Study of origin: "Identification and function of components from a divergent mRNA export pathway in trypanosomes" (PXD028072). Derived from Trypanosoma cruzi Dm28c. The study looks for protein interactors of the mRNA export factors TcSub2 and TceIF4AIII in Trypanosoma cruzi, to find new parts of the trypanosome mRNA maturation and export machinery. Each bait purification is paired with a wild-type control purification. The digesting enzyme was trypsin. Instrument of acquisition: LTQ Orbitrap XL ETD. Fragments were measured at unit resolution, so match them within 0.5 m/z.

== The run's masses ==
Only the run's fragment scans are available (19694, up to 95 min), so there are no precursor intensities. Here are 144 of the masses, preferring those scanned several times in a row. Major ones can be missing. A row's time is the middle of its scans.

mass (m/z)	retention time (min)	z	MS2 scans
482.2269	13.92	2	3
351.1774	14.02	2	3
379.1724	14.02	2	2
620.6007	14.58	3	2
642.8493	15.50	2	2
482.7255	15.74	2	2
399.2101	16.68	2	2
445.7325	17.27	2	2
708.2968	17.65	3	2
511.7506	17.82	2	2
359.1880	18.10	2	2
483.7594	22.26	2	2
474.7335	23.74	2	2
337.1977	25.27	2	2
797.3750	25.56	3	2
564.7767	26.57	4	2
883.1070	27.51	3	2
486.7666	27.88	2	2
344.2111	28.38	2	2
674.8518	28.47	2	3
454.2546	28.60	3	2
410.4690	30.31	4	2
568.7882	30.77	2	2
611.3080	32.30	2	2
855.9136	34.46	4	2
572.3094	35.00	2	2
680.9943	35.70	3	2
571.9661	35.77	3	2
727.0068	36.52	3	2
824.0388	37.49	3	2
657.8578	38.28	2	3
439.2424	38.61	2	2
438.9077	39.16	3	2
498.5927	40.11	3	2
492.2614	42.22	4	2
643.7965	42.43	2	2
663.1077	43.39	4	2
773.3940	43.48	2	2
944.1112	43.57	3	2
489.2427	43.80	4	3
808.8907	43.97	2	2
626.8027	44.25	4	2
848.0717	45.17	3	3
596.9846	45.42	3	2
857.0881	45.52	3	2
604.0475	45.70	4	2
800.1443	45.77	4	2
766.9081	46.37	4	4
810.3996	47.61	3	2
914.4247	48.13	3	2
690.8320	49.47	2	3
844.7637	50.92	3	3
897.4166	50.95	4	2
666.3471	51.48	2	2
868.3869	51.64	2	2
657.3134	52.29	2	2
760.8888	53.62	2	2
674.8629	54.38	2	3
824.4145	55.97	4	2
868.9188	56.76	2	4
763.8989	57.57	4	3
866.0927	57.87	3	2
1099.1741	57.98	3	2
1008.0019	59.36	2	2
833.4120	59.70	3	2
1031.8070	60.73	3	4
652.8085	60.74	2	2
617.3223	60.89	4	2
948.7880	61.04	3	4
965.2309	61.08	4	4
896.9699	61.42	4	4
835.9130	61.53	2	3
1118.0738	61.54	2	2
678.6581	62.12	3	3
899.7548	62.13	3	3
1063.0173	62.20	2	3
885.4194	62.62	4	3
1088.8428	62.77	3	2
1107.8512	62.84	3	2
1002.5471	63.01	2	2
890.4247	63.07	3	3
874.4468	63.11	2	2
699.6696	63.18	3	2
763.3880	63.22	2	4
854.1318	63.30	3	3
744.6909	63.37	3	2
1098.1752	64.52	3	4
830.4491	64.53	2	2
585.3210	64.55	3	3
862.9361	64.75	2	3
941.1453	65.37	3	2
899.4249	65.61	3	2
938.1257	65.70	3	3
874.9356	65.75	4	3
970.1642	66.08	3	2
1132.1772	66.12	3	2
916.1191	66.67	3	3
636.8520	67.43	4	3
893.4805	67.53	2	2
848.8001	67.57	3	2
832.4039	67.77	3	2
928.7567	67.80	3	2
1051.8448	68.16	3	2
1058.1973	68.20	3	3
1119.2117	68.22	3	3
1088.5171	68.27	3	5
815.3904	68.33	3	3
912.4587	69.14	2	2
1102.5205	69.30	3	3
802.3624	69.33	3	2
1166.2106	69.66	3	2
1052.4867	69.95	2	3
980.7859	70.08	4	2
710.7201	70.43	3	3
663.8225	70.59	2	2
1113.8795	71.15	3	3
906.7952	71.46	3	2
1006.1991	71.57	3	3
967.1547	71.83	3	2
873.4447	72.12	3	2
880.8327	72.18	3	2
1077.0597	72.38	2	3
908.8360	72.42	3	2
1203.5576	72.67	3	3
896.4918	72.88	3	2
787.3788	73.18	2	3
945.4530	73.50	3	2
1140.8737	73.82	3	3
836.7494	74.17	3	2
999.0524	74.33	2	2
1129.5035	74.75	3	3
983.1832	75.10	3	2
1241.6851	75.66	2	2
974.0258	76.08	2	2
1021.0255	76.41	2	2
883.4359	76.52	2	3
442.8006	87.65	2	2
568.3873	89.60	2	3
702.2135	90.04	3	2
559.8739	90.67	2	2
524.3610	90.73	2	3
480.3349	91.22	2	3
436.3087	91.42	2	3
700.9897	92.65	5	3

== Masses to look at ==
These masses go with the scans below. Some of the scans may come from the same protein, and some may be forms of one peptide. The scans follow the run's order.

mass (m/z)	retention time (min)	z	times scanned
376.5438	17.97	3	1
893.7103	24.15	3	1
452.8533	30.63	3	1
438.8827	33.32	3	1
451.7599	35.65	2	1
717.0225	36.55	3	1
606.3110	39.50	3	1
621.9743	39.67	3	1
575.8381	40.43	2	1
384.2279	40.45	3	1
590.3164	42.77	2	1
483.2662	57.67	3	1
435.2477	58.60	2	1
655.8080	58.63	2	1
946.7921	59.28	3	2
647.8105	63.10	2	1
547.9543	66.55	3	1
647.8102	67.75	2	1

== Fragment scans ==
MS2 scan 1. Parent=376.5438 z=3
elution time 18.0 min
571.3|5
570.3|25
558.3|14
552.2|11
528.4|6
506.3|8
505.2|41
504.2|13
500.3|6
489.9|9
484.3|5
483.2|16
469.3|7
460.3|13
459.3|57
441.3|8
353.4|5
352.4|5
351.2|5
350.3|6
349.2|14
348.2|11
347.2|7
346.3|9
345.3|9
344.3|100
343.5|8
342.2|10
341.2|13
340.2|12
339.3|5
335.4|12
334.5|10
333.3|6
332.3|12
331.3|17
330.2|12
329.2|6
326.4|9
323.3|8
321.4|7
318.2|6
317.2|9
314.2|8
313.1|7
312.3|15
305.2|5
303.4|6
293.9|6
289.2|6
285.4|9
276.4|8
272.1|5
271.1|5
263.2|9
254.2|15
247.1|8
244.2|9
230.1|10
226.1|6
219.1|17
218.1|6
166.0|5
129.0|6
Annotation: 244.2 -> y2 +PK, 459.3 -> y4 +SK, 558.3 -> y5 +V, 323.3 -> y6++ +S, 254.2 -> b2 +RP, 483.2 -> b4 +ND, 570.3 -> b5 +S, 335.4 -> b6++ +V, 441.3 -> y4-H2O, 552.2 -> b5-H2O, 326.4 -> b6-H2O++, 340.2 -> a3, 460.3 -> y4 M+1, 484.3 -> b4 M+1, 571.3 -> b5 M+1
Peptide call: RPNDSVSKPK - 0.98
Protein: ATP-dependent RNA helicase (TCDM_04530, V5BGH6)

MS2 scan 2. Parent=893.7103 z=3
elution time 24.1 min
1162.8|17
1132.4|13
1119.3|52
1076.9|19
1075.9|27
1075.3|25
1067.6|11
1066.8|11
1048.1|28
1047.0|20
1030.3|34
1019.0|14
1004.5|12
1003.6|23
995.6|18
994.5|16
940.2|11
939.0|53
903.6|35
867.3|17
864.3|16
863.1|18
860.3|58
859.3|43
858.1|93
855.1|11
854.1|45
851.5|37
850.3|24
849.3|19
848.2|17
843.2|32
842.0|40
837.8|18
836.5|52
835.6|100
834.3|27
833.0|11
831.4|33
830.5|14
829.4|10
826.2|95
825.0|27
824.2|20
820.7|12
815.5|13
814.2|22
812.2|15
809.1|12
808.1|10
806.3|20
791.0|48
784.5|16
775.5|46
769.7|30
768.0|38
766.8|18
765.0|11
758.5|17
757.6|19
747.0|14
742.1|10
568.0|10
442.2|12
Annotation: -
Peptide call: unknown

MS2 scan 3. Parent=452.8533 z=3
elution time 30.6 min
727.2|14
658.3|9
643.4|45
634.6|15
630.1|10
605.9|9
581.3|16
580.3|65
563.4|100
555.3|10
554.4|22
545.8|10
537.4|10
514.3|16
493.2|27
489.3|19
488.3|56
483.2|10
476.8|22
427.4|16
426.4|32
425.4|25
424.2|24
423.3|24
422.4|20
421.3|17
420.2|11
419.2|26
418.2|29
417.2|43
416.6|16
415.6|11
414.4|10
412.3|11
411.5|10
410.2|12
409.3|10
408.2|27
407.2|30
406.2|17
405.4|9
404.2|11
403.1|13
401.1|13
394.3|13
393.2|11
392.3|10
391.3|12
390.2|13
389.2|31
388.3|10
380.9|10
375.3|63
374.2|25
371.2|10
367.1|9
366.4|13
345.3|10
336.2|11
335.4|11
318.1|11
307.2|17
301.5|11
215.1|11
Annotation: 307.2 -> y2 +C[+57.0215]K, 493.2 -> y4 +GE, 580.3 -> y5 +S, 727.2 -> y6 +F, 563.4 -> y9++ +NHF, 643.4 -> y10++ +C[+57.0215], 483.2 -> b4, 389.2 -> b6++ +FF, 605.9 -> b10++, 318.1 -> a3, 581.3 -> y5 M+1
Peptide call: AC[+57.0215]NHFFSGEC[+57.0215]K - 0.99
Protein: ATP-dependent RNA helicase (TCDM_04530, V5BGH6)

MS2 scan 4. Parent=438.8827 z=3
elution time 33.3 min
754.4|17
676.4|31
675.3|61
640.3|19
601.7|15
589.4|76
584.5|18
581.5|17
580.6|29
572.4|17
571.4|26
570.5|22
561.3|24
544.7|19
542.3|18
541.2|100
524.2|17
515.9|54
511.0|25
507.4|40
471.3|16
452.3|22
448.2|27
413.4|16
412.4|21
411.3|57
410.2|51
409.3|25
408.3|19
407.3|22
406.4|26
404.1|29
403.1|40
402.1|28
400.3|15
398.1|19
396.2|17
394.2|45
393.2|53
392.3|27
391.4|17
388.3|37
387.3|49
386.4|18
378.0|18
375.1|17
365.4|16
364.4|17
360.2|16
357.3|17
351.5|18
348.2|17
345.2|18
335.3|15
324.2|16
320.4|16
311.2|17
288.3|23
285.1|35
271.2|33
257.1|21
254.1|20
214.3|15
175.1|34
Annotation: 175.1 -> y1 +R, 541.2 -> y4 +NHD, 271.2 -> y4++, 640.3 -> y5 +V, 754.4 -> y6 +N, 378.0 -> y6++, 515.9 -> y8++ +YL, 589.4 -> y9++ +F, 393.2 -> y9+++, 285.1 -> b2 +HF, 448.2 -> b3 +Y, 561.3 -> b4 +L, 675.3 -> b5 +N, 524.2 -> y4-NH3, 257.1 -> a2, 214.3 -> y3++ or y5+++, 542.3 -> y4 M+1, 676.4 -> b5 M+1
Peptide call: HFYLNVNHDR - 0.99
Protein: ATP-dependent RNA helicase (TCDM_04530, V5BGH6)

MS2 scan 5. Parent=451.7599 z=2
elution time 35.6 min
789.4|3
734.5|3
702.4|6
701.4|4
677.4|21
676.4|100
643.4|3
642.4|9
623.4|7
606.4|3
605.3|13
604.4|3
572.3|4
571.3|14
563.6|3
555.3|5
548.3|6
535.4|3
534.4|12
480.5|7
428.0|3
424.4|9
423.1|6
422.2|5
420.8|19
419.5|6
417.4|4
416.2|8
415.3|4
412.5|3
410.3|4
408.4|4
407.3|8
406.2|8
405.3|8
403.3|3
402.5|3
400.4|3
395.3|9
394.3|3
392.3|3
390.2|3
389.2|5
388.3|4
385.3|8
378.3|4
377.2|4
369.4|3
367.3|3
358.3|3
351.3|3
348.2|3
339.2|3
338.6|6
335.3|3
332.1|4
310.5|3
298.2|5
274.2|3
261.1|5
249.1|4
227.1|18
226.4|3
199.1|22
Annotation: 534.4 -> y4, 605.3 -> y5 +A, 676.4 -> y6 +A, 789.4 -> y7 +L, 395.3 -> y7++, 227.1 -> b2 +LL, 298.2 -> b3 +A, 369.4 -> b4 +A, 351.3 -> b4-H2O, 199.1 -> a2, 535.4 -> y4 M+1, 606.4 -> y5 M+1, 677.4 -> y6 M+1
Peptide call: LLAAC[+57.0215]NIK - 0.98
Protein: ATP-dependent RNA helicase (TCDM_04530, V5BGH6)

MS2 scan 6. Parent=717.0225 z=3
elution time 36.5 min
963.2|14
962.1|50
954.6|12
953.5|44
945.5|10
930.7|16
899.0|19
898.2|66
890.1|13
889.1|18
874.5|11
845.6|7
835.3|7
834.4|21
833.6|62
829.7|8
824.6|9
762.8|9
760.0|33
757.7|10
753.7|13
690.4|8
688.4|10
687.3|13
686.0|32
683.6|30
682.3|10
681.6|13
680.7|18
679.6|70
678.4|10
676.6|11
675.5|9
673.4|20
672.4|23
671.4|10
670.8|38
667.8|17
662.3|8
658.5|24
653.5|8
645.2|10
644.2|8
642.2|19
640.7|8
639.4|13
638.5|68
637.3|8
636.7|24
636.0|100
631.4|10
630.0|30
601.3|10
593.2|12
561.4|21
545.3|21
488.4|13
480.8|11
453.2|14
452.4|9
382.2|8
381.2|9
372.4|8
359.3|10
Annotation: 545.3 -> y9++, 638.5 -> y11++ +GE, 760.0 -> y13++ +KD, 833.6 -> y14++ +F, 898.2 -> y15++ +E, 962.1 -> y16++ +Q, 679.6 -> y17+++ +L, 631.4 -> b5, 874.5 -> b7 +KD, 845.6 -> b15++
Peptide call: ILQEFKDGEENESGIRER - 0.99
Protein: ATP-dependent RNA helicase (TCDM_04530, V5BGH6)

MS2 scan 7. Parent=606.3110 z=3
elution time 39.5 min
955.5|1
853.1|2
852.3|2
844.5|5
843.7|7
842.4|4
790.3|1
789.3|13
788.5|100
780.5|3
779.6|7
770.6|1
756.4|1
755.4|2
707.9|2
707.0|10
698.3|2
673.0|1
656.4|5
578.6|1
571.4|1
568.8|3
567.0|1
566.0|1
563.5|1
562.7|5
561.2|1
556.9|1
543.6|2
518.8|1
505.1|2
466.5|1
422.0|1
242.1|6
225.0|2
Annotation: 842.4 -> y8, 656.4 -> y12++, 707.0 -> y13++ +T, 788.5 -> y14++ +Y, 852.3 -> y15++ +Q, 568.8 -> y15+++, 242.1 -> b2 +LQ, 779.6 -> y14-H2O++
Peptide call: LQYTINELSSNQHAAK - 0.90
Protein: ATP-dependent RNA helicase (TCDM_04530, V5BGH6)

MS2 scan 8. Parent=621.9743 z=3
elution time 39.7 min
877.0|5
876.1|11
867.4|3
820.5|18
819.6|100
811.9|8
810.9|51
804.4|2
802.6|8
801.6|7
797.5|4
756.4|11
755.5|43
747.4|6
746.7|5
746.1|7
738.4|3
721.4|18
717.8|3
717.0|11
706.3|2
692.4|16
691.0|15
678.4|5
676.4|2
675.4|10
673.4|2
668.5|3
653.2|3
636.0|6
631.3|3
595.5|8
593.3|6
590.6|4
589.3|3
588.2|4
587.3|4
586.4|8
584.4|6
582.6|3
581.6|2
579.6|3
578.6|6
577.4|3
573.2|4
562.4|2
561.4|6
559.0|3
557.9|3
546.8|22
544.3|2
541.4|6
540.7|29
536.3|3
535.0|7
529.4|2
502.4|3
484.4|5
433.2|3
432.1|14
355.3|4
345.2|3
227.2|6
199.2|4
Relative to scan 6, the neutral mass is about 285.14 Da lighter. Recurring here: scan 6's b5. Shifted by that mass, divided by the ion's charge: that scan's y14++ to 691.0 (y12++ here), y15++ to 755.5 (y13++ here), y16++ to 819.6 (y14++ here).
Annotation: 345.2 -> y3 +GIR, 432.1 -> y4 +S, 561.4 -> y5 +E, 675.4 -> y6 +N, 804.4 -> y7 +E, 691.0 -> y12++, 755.5 -> y13++ +E, 819.6 -> y14++ +Q, 546.8 -> y14+++, 876.1 -> y15++ +L, 227.2 -> b2 +IL, 355.3 -> b3 +Q, 484.4 -> b4 +E, 631.3 -> b5 +F, 717.0 -> b12++, 540.7 -> y14-H2O+++, 199.2 -> a2, 433.2 -> y4 M+1, 562.4 -> y5 M+1, 676.4 -> y6 M+1
Peptide call: ILQEFKDGEENESGIR - 0.99
Protein: ATP-dependent RNA helicase (TCDM_04530, V5BGH6)

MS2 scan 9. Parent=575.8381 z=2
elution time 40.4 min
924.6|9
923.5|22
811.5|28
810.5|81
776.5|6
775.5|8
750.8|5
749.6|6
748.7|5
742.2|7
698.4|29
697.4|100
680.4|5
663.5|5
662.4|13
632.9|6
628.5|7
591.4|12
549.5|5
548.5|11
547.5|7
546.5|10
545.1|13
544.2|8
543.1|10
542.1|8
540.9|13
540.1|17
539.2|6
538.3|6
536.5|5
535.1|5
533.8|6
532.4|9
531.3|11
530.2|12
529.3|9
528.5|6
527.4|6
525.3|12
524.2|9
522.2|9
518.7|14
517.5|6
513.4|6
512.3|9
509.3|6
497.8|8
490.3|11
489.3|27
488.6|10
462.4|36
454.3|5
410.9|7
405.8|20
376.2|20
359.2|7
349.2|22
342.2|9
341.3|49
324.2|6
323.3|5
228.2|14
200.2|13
Annotation: 376.2 -> y3 +SNR, 489.3 -> y4 +I, 697.4 -> y6 +HA, 349.2 -> y6++, 810.5 -> y7 +I, 405.8 -> y7++, 923.5 -> y8 +I, 462.4 -> y8++, 228.2 -> b2 +NL, 341.3 -> b3 +I, 454.3 -> b4 +I, 591.4 -> b5 +H, 662.4 -> b6 +A, 775.5 -> b7 +I, 359.2 -> y3-NH3, 680.4 -> y6-NH3, 323.3 -> b3-H2O, 324.2 -> b3-NH3, 200.2 -> a2, 490.3 -> y4 M+1, 663.5 -> b6 M+1, 698.4 -> y6 M+1, 811.5 -> y7 M+1, 924.6 -> y8 M+1
Peptide call: NLIIHAISNR - 0.99
Protein: ATP-dependent RNA helicase (TCDM_04530, V5BGH6)

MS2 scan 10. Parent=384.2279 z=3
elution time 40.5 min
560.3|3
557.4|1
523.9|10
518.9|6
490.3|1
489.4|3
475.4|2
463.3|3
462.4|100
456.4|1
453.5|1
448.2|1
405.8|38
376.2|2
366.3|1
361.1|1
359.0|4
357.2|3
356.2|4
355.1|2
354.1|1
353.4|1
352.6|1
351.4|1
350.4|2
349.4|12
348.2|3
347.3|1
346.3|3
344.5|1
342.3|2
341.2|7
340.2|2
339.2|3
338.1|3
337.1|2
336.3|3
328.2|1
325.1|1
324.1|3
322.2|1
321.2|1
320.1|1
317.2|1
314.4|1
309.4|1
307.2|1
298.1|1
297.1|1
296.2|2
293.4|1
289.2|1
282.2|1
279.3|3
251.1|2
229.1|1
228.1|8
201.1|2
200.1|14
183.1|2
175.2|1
The same neutral mass as scan 9, in a different charge state and at about the same time. Shared peaks include scan 9's b2, b3, y3, y4, y6++, y7++ and y8++.
Annotation: 376.2 -> y3 +SNR, 489.4 -> y4 +I, 560.3 -> y5 +A, 349.4 -> y6++ +H, 405.8 -> y7++ +I, 462.4 -> y8++ +I, 518.9 -> y9++ +L, 228.1 -> b2 +NL, 341.2 -> b3 +I, 296.2 -> b5++ +IH, 324.1 -> b3-NH3, 200.1 -> a2, 490.3 -> y4 M+1
Peptide call: NLIIHAISNR - 0.99
Protein: ATP-dependent RNA helicase (TCDM_04530, V5BGH6)

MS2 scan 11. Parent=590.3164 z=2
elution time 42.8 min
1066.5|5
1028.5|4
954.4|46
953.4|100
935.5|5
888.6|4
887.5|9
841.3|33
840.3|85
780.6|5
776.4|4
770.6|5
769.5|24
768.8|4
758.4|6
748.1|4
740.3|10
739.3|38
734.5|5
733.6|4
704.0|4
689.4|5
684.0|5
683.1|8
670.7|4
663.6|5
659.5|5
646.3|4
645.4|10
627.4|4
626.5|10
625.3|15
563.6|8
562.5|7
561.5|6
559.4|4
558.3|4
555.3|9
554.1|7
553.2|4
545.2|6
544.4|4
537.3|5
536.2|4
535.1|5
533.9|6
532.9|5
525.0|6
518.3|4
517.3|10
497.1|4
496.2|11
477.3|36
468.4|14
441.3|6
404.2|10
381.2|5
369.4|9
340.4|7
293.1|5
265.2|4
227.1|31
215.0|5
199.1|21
Annotation: 381.2 -> y3 +YAK, 496.2 -> y4 +D, 625.3 -> y5 +E, 739.3 -> y6 +N, 840.3 -> y7 +T, 953.4 -> y8 +I, 477.3 -> y8++, 1066.5 -> y9 +L, 227.1 -> b2 +LL, 340.4 -> b3 +I, 441.3 -> b4 +T, 555.3 -> b5 +N, 935.5 -> y8-H2O, 468.4 -> y8-H2O++, 537.3 -> b5-H2O, 199.1 -> a2, 497.1 -> y4 M+1, 740.3 -> y6 M+1, 841.3 -> y7 M+1, 954.4 -> y8 M+1
Peptide call: LLITNEDYAK - 0.99
Protein: ATP-dependent RNA helicase (TCDM_04530, V5BGH6)

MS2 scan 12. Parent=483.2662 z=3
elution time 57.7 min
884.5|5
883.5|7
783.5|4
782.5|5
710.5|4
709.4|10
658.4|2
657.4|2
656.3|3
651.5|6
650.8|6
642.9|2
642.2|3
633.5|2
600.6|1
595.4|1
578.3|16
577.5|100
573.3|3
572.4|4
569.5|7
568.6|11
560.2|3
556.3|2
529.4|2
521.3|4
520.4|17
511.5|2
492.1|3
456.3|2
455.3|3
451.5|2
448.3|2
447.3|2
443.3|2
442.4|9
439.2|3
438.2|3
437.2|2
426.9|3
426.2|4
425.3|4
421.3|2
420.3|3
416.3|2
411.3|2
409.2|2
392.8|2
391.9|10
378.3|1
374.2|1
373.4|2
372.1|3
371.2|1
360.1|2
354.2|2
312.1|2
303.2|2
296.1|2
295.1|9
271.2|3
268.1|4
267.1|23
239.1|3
Annotation: 425.3 -> y3 +LHR, 572.4 -> y4 +F, 782.5 -> y6 +PL, 391.9 -> y6++, 883.5 -> y7 +T, 442.4 -> y7++, 520.4 -> y9++ +GV, 577.5 -> y10++ +N, 295.1 -> b2 +FF, 409.2 -> b3 +N, 267.1 -> a2, 568.6 -> b10++ or y10-H2O++, 884.5 -> y7 M+1
Peptide call: FFNGVTPLFLHR - 0.99
Protein: ATP-dependent RNA helicase (TCDM_04530, V5BGH6)

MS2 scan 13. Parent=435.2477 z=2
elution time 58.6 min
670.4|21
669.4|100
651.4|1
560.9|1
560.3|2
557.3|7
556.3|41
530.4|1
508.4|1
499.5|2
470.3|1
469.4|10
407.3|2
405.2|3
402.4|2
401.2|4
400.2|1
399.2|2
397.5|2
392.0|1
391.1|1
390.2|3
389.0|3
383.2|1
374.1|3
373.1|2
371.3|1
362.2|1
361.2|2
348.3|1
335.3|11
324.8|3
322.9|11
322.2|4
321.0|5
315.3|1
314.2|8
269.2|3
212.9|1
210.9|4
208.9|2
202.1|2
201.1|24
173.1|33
Annotation: 322.2 -> y2 +FR, 469.4 -> y3 +F, 556.3 -> y4 +S, 669.4 -> y5 +I, 335.3 -> y5++, 201.1 -> b2 +SI, 314.2 -> b3 +I, 401.2 -> b4 +S, 173.1 -> a2, 470.3 -> y3 M+1, 557.3 -> y4 M+1, 670.4 -> y5 M+1
Peptide call: SIISFFR - 0.99
Protein: ATP-dependent RNA helicase (TCDM_04530, V5BGH6)

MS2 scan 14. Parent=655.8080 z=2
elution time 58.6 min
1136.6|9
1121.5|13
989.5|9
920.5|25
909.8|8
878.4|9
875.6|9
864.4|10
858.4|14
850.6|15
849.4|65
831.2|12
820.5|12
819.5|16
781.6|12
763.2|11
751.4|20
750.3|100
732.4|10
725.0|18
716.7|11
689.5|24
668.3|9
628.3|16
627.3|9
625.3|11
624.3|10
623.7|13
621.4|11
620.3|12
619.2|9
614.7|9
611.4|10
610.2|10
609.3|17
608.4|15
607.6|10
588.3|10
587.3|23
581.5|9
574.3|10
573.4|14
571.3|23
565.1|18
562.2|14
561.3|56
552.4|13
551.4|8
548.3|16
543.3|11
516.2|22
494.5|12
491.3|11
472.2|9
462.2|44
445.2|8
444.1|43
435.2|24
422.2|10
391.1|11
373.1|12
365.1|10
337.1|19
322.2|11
Annotation: 322.2 -> y2 +M[+15.9949]R, 435.2 -> y3 +L, 548.3 -> y4 +L, 750.3 -> y6 +DS, 849.4 -> y7 +V, 920.5 -> y8 +A, 1121.5 -> y10 +NS, 391.1 -> b3 +[+42.0106]-M[+15.9949]NS, 462.2 -> b4 +A, 561.3 -> b5 +V, 763.2 -> b7 +DS, 1136.6 -> b10 +LLM[+15.9949], 373.1 -> b3-H2O, 444.1 -> b4-H2O, 858.4 -> b8-H2O, 989.5 -> b9 or y9-H2O, 562.2 -> b5 M+1, 751.4 -> y6 M+1, 850.6 -> y7 M+1
Peptide call: [+42.0106]-M[+15.9949]NSAVDSLLM[+15.9949]R - 0.99
Protein: ATP-dependent RNA helicase (TCDM_04530, V5BGH6)

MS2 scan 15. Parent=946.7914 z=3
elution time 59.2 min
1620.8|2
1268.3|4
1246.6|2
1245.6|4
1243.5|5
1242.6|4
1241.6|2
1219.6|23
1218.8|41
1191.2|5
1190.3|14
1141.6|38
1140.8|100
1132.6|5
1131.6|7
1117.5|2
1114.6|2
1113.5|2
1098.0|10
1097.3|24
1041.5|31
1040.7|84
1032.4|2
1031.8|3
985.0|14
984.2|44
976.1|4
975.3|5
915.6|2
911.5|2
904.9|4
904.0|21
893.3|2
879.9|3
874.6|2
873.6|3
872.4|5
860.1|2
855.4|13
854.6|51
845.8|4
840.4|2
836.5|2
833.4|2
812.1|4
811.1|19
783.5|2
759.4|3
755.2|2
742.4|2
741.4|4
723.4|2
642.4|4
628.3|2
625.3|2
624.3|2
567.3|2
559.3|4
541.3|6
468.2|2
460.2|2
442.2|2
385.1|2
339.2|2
Annotation: 1117.5 -> y9, 1245.6 -> y10 +Q, 1620.8 -> y13 +PYD, 811.1 -> y13++, 854.6 -> y14++ +S, 904.0 -> y15++ +V, 984.2 -> y16++ +C[+57.0215], 1040.7 -> y17++ +L, 1097.3 -> y18++ +I, 1140.8 -> y19++ +S, 1190.3 -> y20++ +V, 1268.3 -> y22++ +VG, 460.2 -> b5, 759.4 -> b8 +VSI, 872.4 -> b9 +L, 1032.4 -> b10 +C[+57.0215], 1131.6 -> b11 +V, 911.5 -> y7-H2O, 442.2 -> b5-H2O, 741.4 -> b8-H2O, 1113.5 -> b11-H2O, 1218.8 -> y21++ or b22++, 742.4 -> b8-H2O M+1, 873.6 -> b9 M+1, 1114.6 -> b11-H2O M+1, 1132.6 -> b11 M+1, 1246.6 -> y10 M+1
Peptide call: SDTVGVSILC[+57.0215]VSPYDQSTFHELQQK - 0.90
Protein: ATP-dependent RNA helicase (TCDM_04530, V5BGH6)

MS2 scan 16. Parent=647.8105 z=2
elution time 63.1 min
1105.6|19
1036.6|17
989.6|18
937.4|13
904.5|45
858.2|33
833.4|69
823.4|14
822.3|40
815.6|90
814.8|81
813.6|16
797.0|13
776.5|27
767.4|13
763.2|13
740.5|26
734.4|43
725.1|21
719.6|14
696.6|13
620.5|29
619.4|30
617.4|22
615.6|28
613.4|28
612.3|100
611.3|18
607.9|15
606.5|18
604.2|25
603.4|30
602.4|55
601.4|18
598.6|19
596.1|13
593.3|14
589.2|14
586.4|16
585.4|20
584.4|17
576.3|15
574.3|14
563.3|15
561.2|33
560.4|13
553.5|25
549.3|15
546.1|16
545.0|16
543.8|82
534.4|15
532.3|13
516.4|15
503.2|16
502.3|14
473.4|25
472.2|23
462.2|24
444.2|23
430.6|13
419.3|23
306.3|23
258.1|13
Compared with scan 14, this peptide measures about 15.99 Da lighter. Shared peaks include scan 14's b4 and b5. Shifted by that mass: that scan's y2 to 306.3, y3 to 419.3, y4 to 532.3, y6 to 734.4, y7 to 833.4.
Annotation: 306.3 -> y2 +MR, 419.3 -> y3 +L, 532.3 -> y4 +L, 619.4 -> y5 +S, 734.4 -> y6 +D, 833.4 -> y7 +V, 904.5 -> y8 +A, 1105.6 -> y10 +NS, 553.5 -> y10++, 462.2 -> b4, 561.2 -> b5 +V, 601.4 -> y5-H2O, 602.4 -> y5-NH3, 444.2 -> b4-H2O
Peptide call: [+42.0106]-M[+15.9949]NSAVDSLLMR - 0.99
Protein: ATP-dependent RNA helicase (TCDM_04530, V5BGH6)

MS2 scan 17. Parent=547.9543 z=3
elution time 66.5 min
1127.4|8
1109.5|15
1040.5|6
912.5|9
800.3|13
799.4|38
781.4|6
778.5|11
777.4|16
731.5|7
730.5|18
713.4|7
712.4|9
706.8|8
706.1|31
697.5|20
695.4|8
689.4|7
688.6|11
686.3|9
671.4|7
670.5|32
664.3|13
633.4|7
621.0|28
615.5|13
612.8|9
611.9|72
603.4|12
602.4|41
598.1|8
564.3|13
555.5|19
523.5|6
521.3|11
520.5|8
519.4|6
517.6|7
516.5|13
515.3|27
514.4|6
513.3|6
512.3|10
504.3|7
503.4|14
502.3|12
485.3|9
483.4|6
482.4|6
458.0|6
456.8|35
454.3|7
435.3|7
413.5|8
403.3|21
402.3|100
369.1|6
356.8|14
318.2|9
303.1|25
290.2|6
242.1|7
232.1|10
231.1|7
Annotation: 232.1 -> y2 +GR, 303.1 -> y3 +A, 402.3 -> y4 +V, 515.3 -> y5 +L, 602.4 -> y6 +S, 730.5 -> y7 +Q, 231.1 -> b2 +TE, 686.3 -> b5 +EYY, 799.4 -> b6 +L, 912.5 -> b7 +L, 456.8 -> b7++, 1040.5 -> b8 +Q, 1127.4 -> b9 +S, 564.3 -> b9++, 621.0 -> b10++ +L, 670.5 -> b11++ +V, 706.1 -> b12++ +A, 712.4 -> y7-H2O, 356.8 -> y7-H2O++, 781.4 -> b6-H2O, 1109.5 -> b9-H2O, 555.5 -> b9-H2O++, 611.9 -> b10-H2O++, 403.3 -> y4 M+1, 603.4 -> y6 M+1, 731.5 -> y7 M+1, 800.3 -> b6 M+1
Peptide call: TEEYYLLQSLVAGR - 0.99
Protein: ATP-dependent RNA helicase (TCDM_04530, V5BGH6)

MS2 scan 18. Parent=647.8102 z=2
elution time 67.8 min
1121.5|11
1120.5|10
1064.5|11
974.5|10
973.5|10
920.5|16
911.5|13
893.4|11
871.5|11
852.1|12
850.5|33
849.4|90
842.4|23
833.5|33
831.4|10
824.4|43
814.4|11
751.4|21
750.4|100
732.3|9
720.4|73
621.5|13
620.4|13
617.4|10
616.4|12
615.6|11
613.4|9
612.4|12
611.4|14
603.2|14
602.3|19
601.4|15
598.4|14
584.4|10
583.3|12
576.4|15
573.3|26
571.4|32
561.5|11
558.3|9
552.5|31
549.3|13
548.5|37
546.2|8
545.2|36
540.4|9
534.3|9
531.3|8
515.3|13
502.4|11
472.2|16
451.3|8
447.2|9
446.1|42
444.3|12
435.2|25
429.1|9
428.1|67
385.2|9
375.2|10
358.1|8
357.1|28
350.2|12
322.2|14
Relative to scan 14, this peptide measures about 16.00 Da lighter. Shared peaks include that scan's y2, y3, y6, y7, y8 and y10. Shifted by that mass: that scan's b3 to 375.2, b4 to 446.1, b5 to 545.2, b10 to 1120.5.
Annotation: 322.2 -> y2 +M[+15.9949]R, 435.2 -> y3 +L, 750.4 -> y6 +DSL, 849.4 -> y7 +V, 920.5 -> y8 +A, 1121.5 -> y10 +NS, 561.5 -> y10++, 375.2 -> b3 +[+42.0106]-MNS, 446.1 -> b4 +A, 545.2 -> b5 +V, 973.5 -> b9, 1120.5 -> b10 +M[+15.9949], 531.3 -> y4-NH3, 732.3 -> y6-H2O, 831.4 -> y7-H2O, 357.1 -> b3-H2O, 428.1 -> b4-H2O, 842.4 -> b8-H2O, 447.2 -> b4 M+1, 546.2 -> b5 M+1, 751.4 -> y6 M+1, 850.5 -> y7 M+1
Peptide call: [+42.0106]-MNSAVDSLLM[+15.9949]R - 0.99
Protein: ATP-dependent RNA helicase (TCDM_04530, V5BGH6)

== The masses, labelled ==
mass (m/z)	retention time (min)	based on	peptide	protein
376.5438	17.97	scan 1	RPNDSVSKPK	ATP-dependent RNA helicase (V5BGH6)
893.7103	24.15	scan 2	no label	-
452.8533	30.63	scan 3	AC[+57.0215]NHFFSGEC[+57.0215]K	ATP-dependent RNA helicase (V5BGH6)
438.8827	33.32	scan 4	HFYLNVNHDR	ATP-dependent RNA helicase (V5BGH6)
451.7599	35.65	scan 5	LLAAC[+57.0215]NIK	ATP-dependent RNA helicase (V5BGH6)
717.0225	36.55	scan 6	ILQEFKDGEENESGIRER	ATP-dependent RNA helicase (V5BGH6)
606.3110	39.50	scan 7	LQYTINELSSNQHAAK	ATP-dependent RNA helicase (V5BGH6)
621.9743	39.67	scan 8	ILQEFKDGEENESGIR	ATP-dependent RNA helicase (V5BGH6)
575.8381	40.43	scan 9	NLIIHAISNR	ATP-dependent RNA helicase (V5BGH6)
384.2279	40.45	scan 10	NLIIHAISNR	ATP-dependent RNA helicase (V5BGH6)
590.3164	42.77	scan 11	LLITNEDYAK	ATP-dependent RNA helicase (V5BGH6)
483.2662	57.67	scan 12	FFNGVTPLFLHR	ATP-dependent RNA helicase (V5BGH6)
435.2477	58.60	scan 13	SIISFFR	ATP-dependent RNA helicase (V5BGH6)
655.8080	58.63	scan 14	[+42.0106]-M[+15.9949]NSAVDSLLM[+15.9949]R	ATP-dependent RNA helicase (V5BGH6)
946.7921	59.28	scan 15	SDTVGVSILC[+57.0215]VSPYDQSTFHELQQK	ATP-dependent RNA helicase (V5BGH6)
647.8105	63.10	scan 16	[+42.0106]-M[+15.9949]NSAVDSLLMR	ATP-dependent RNA helicase (V5BGH6)
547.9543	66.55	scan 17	TEEYYLLQSLVAGR	ATP-dependent RNA helicase (V5BGH6)
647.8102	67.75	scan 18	[+42.0106]-MNSAVDSLLM[+15.9949]R	ATP-dependent RNA helicase (V5BGH6)

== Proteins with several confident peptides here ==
- Scans 1, 3, 4, 5, 6, 7, 8, 9, 10, 11, 12, 13, 14, 15, 16, 17 and 18: 14 peptides of ATP-dependent RNA helicase (TCDM_04530, V5BGH6). These scans cover residues 1-11, 51-60, 131-141, 166-175, 258-281, 296-302, 311-320, 360-371, 381-408 and 429-467 of its 517 residues.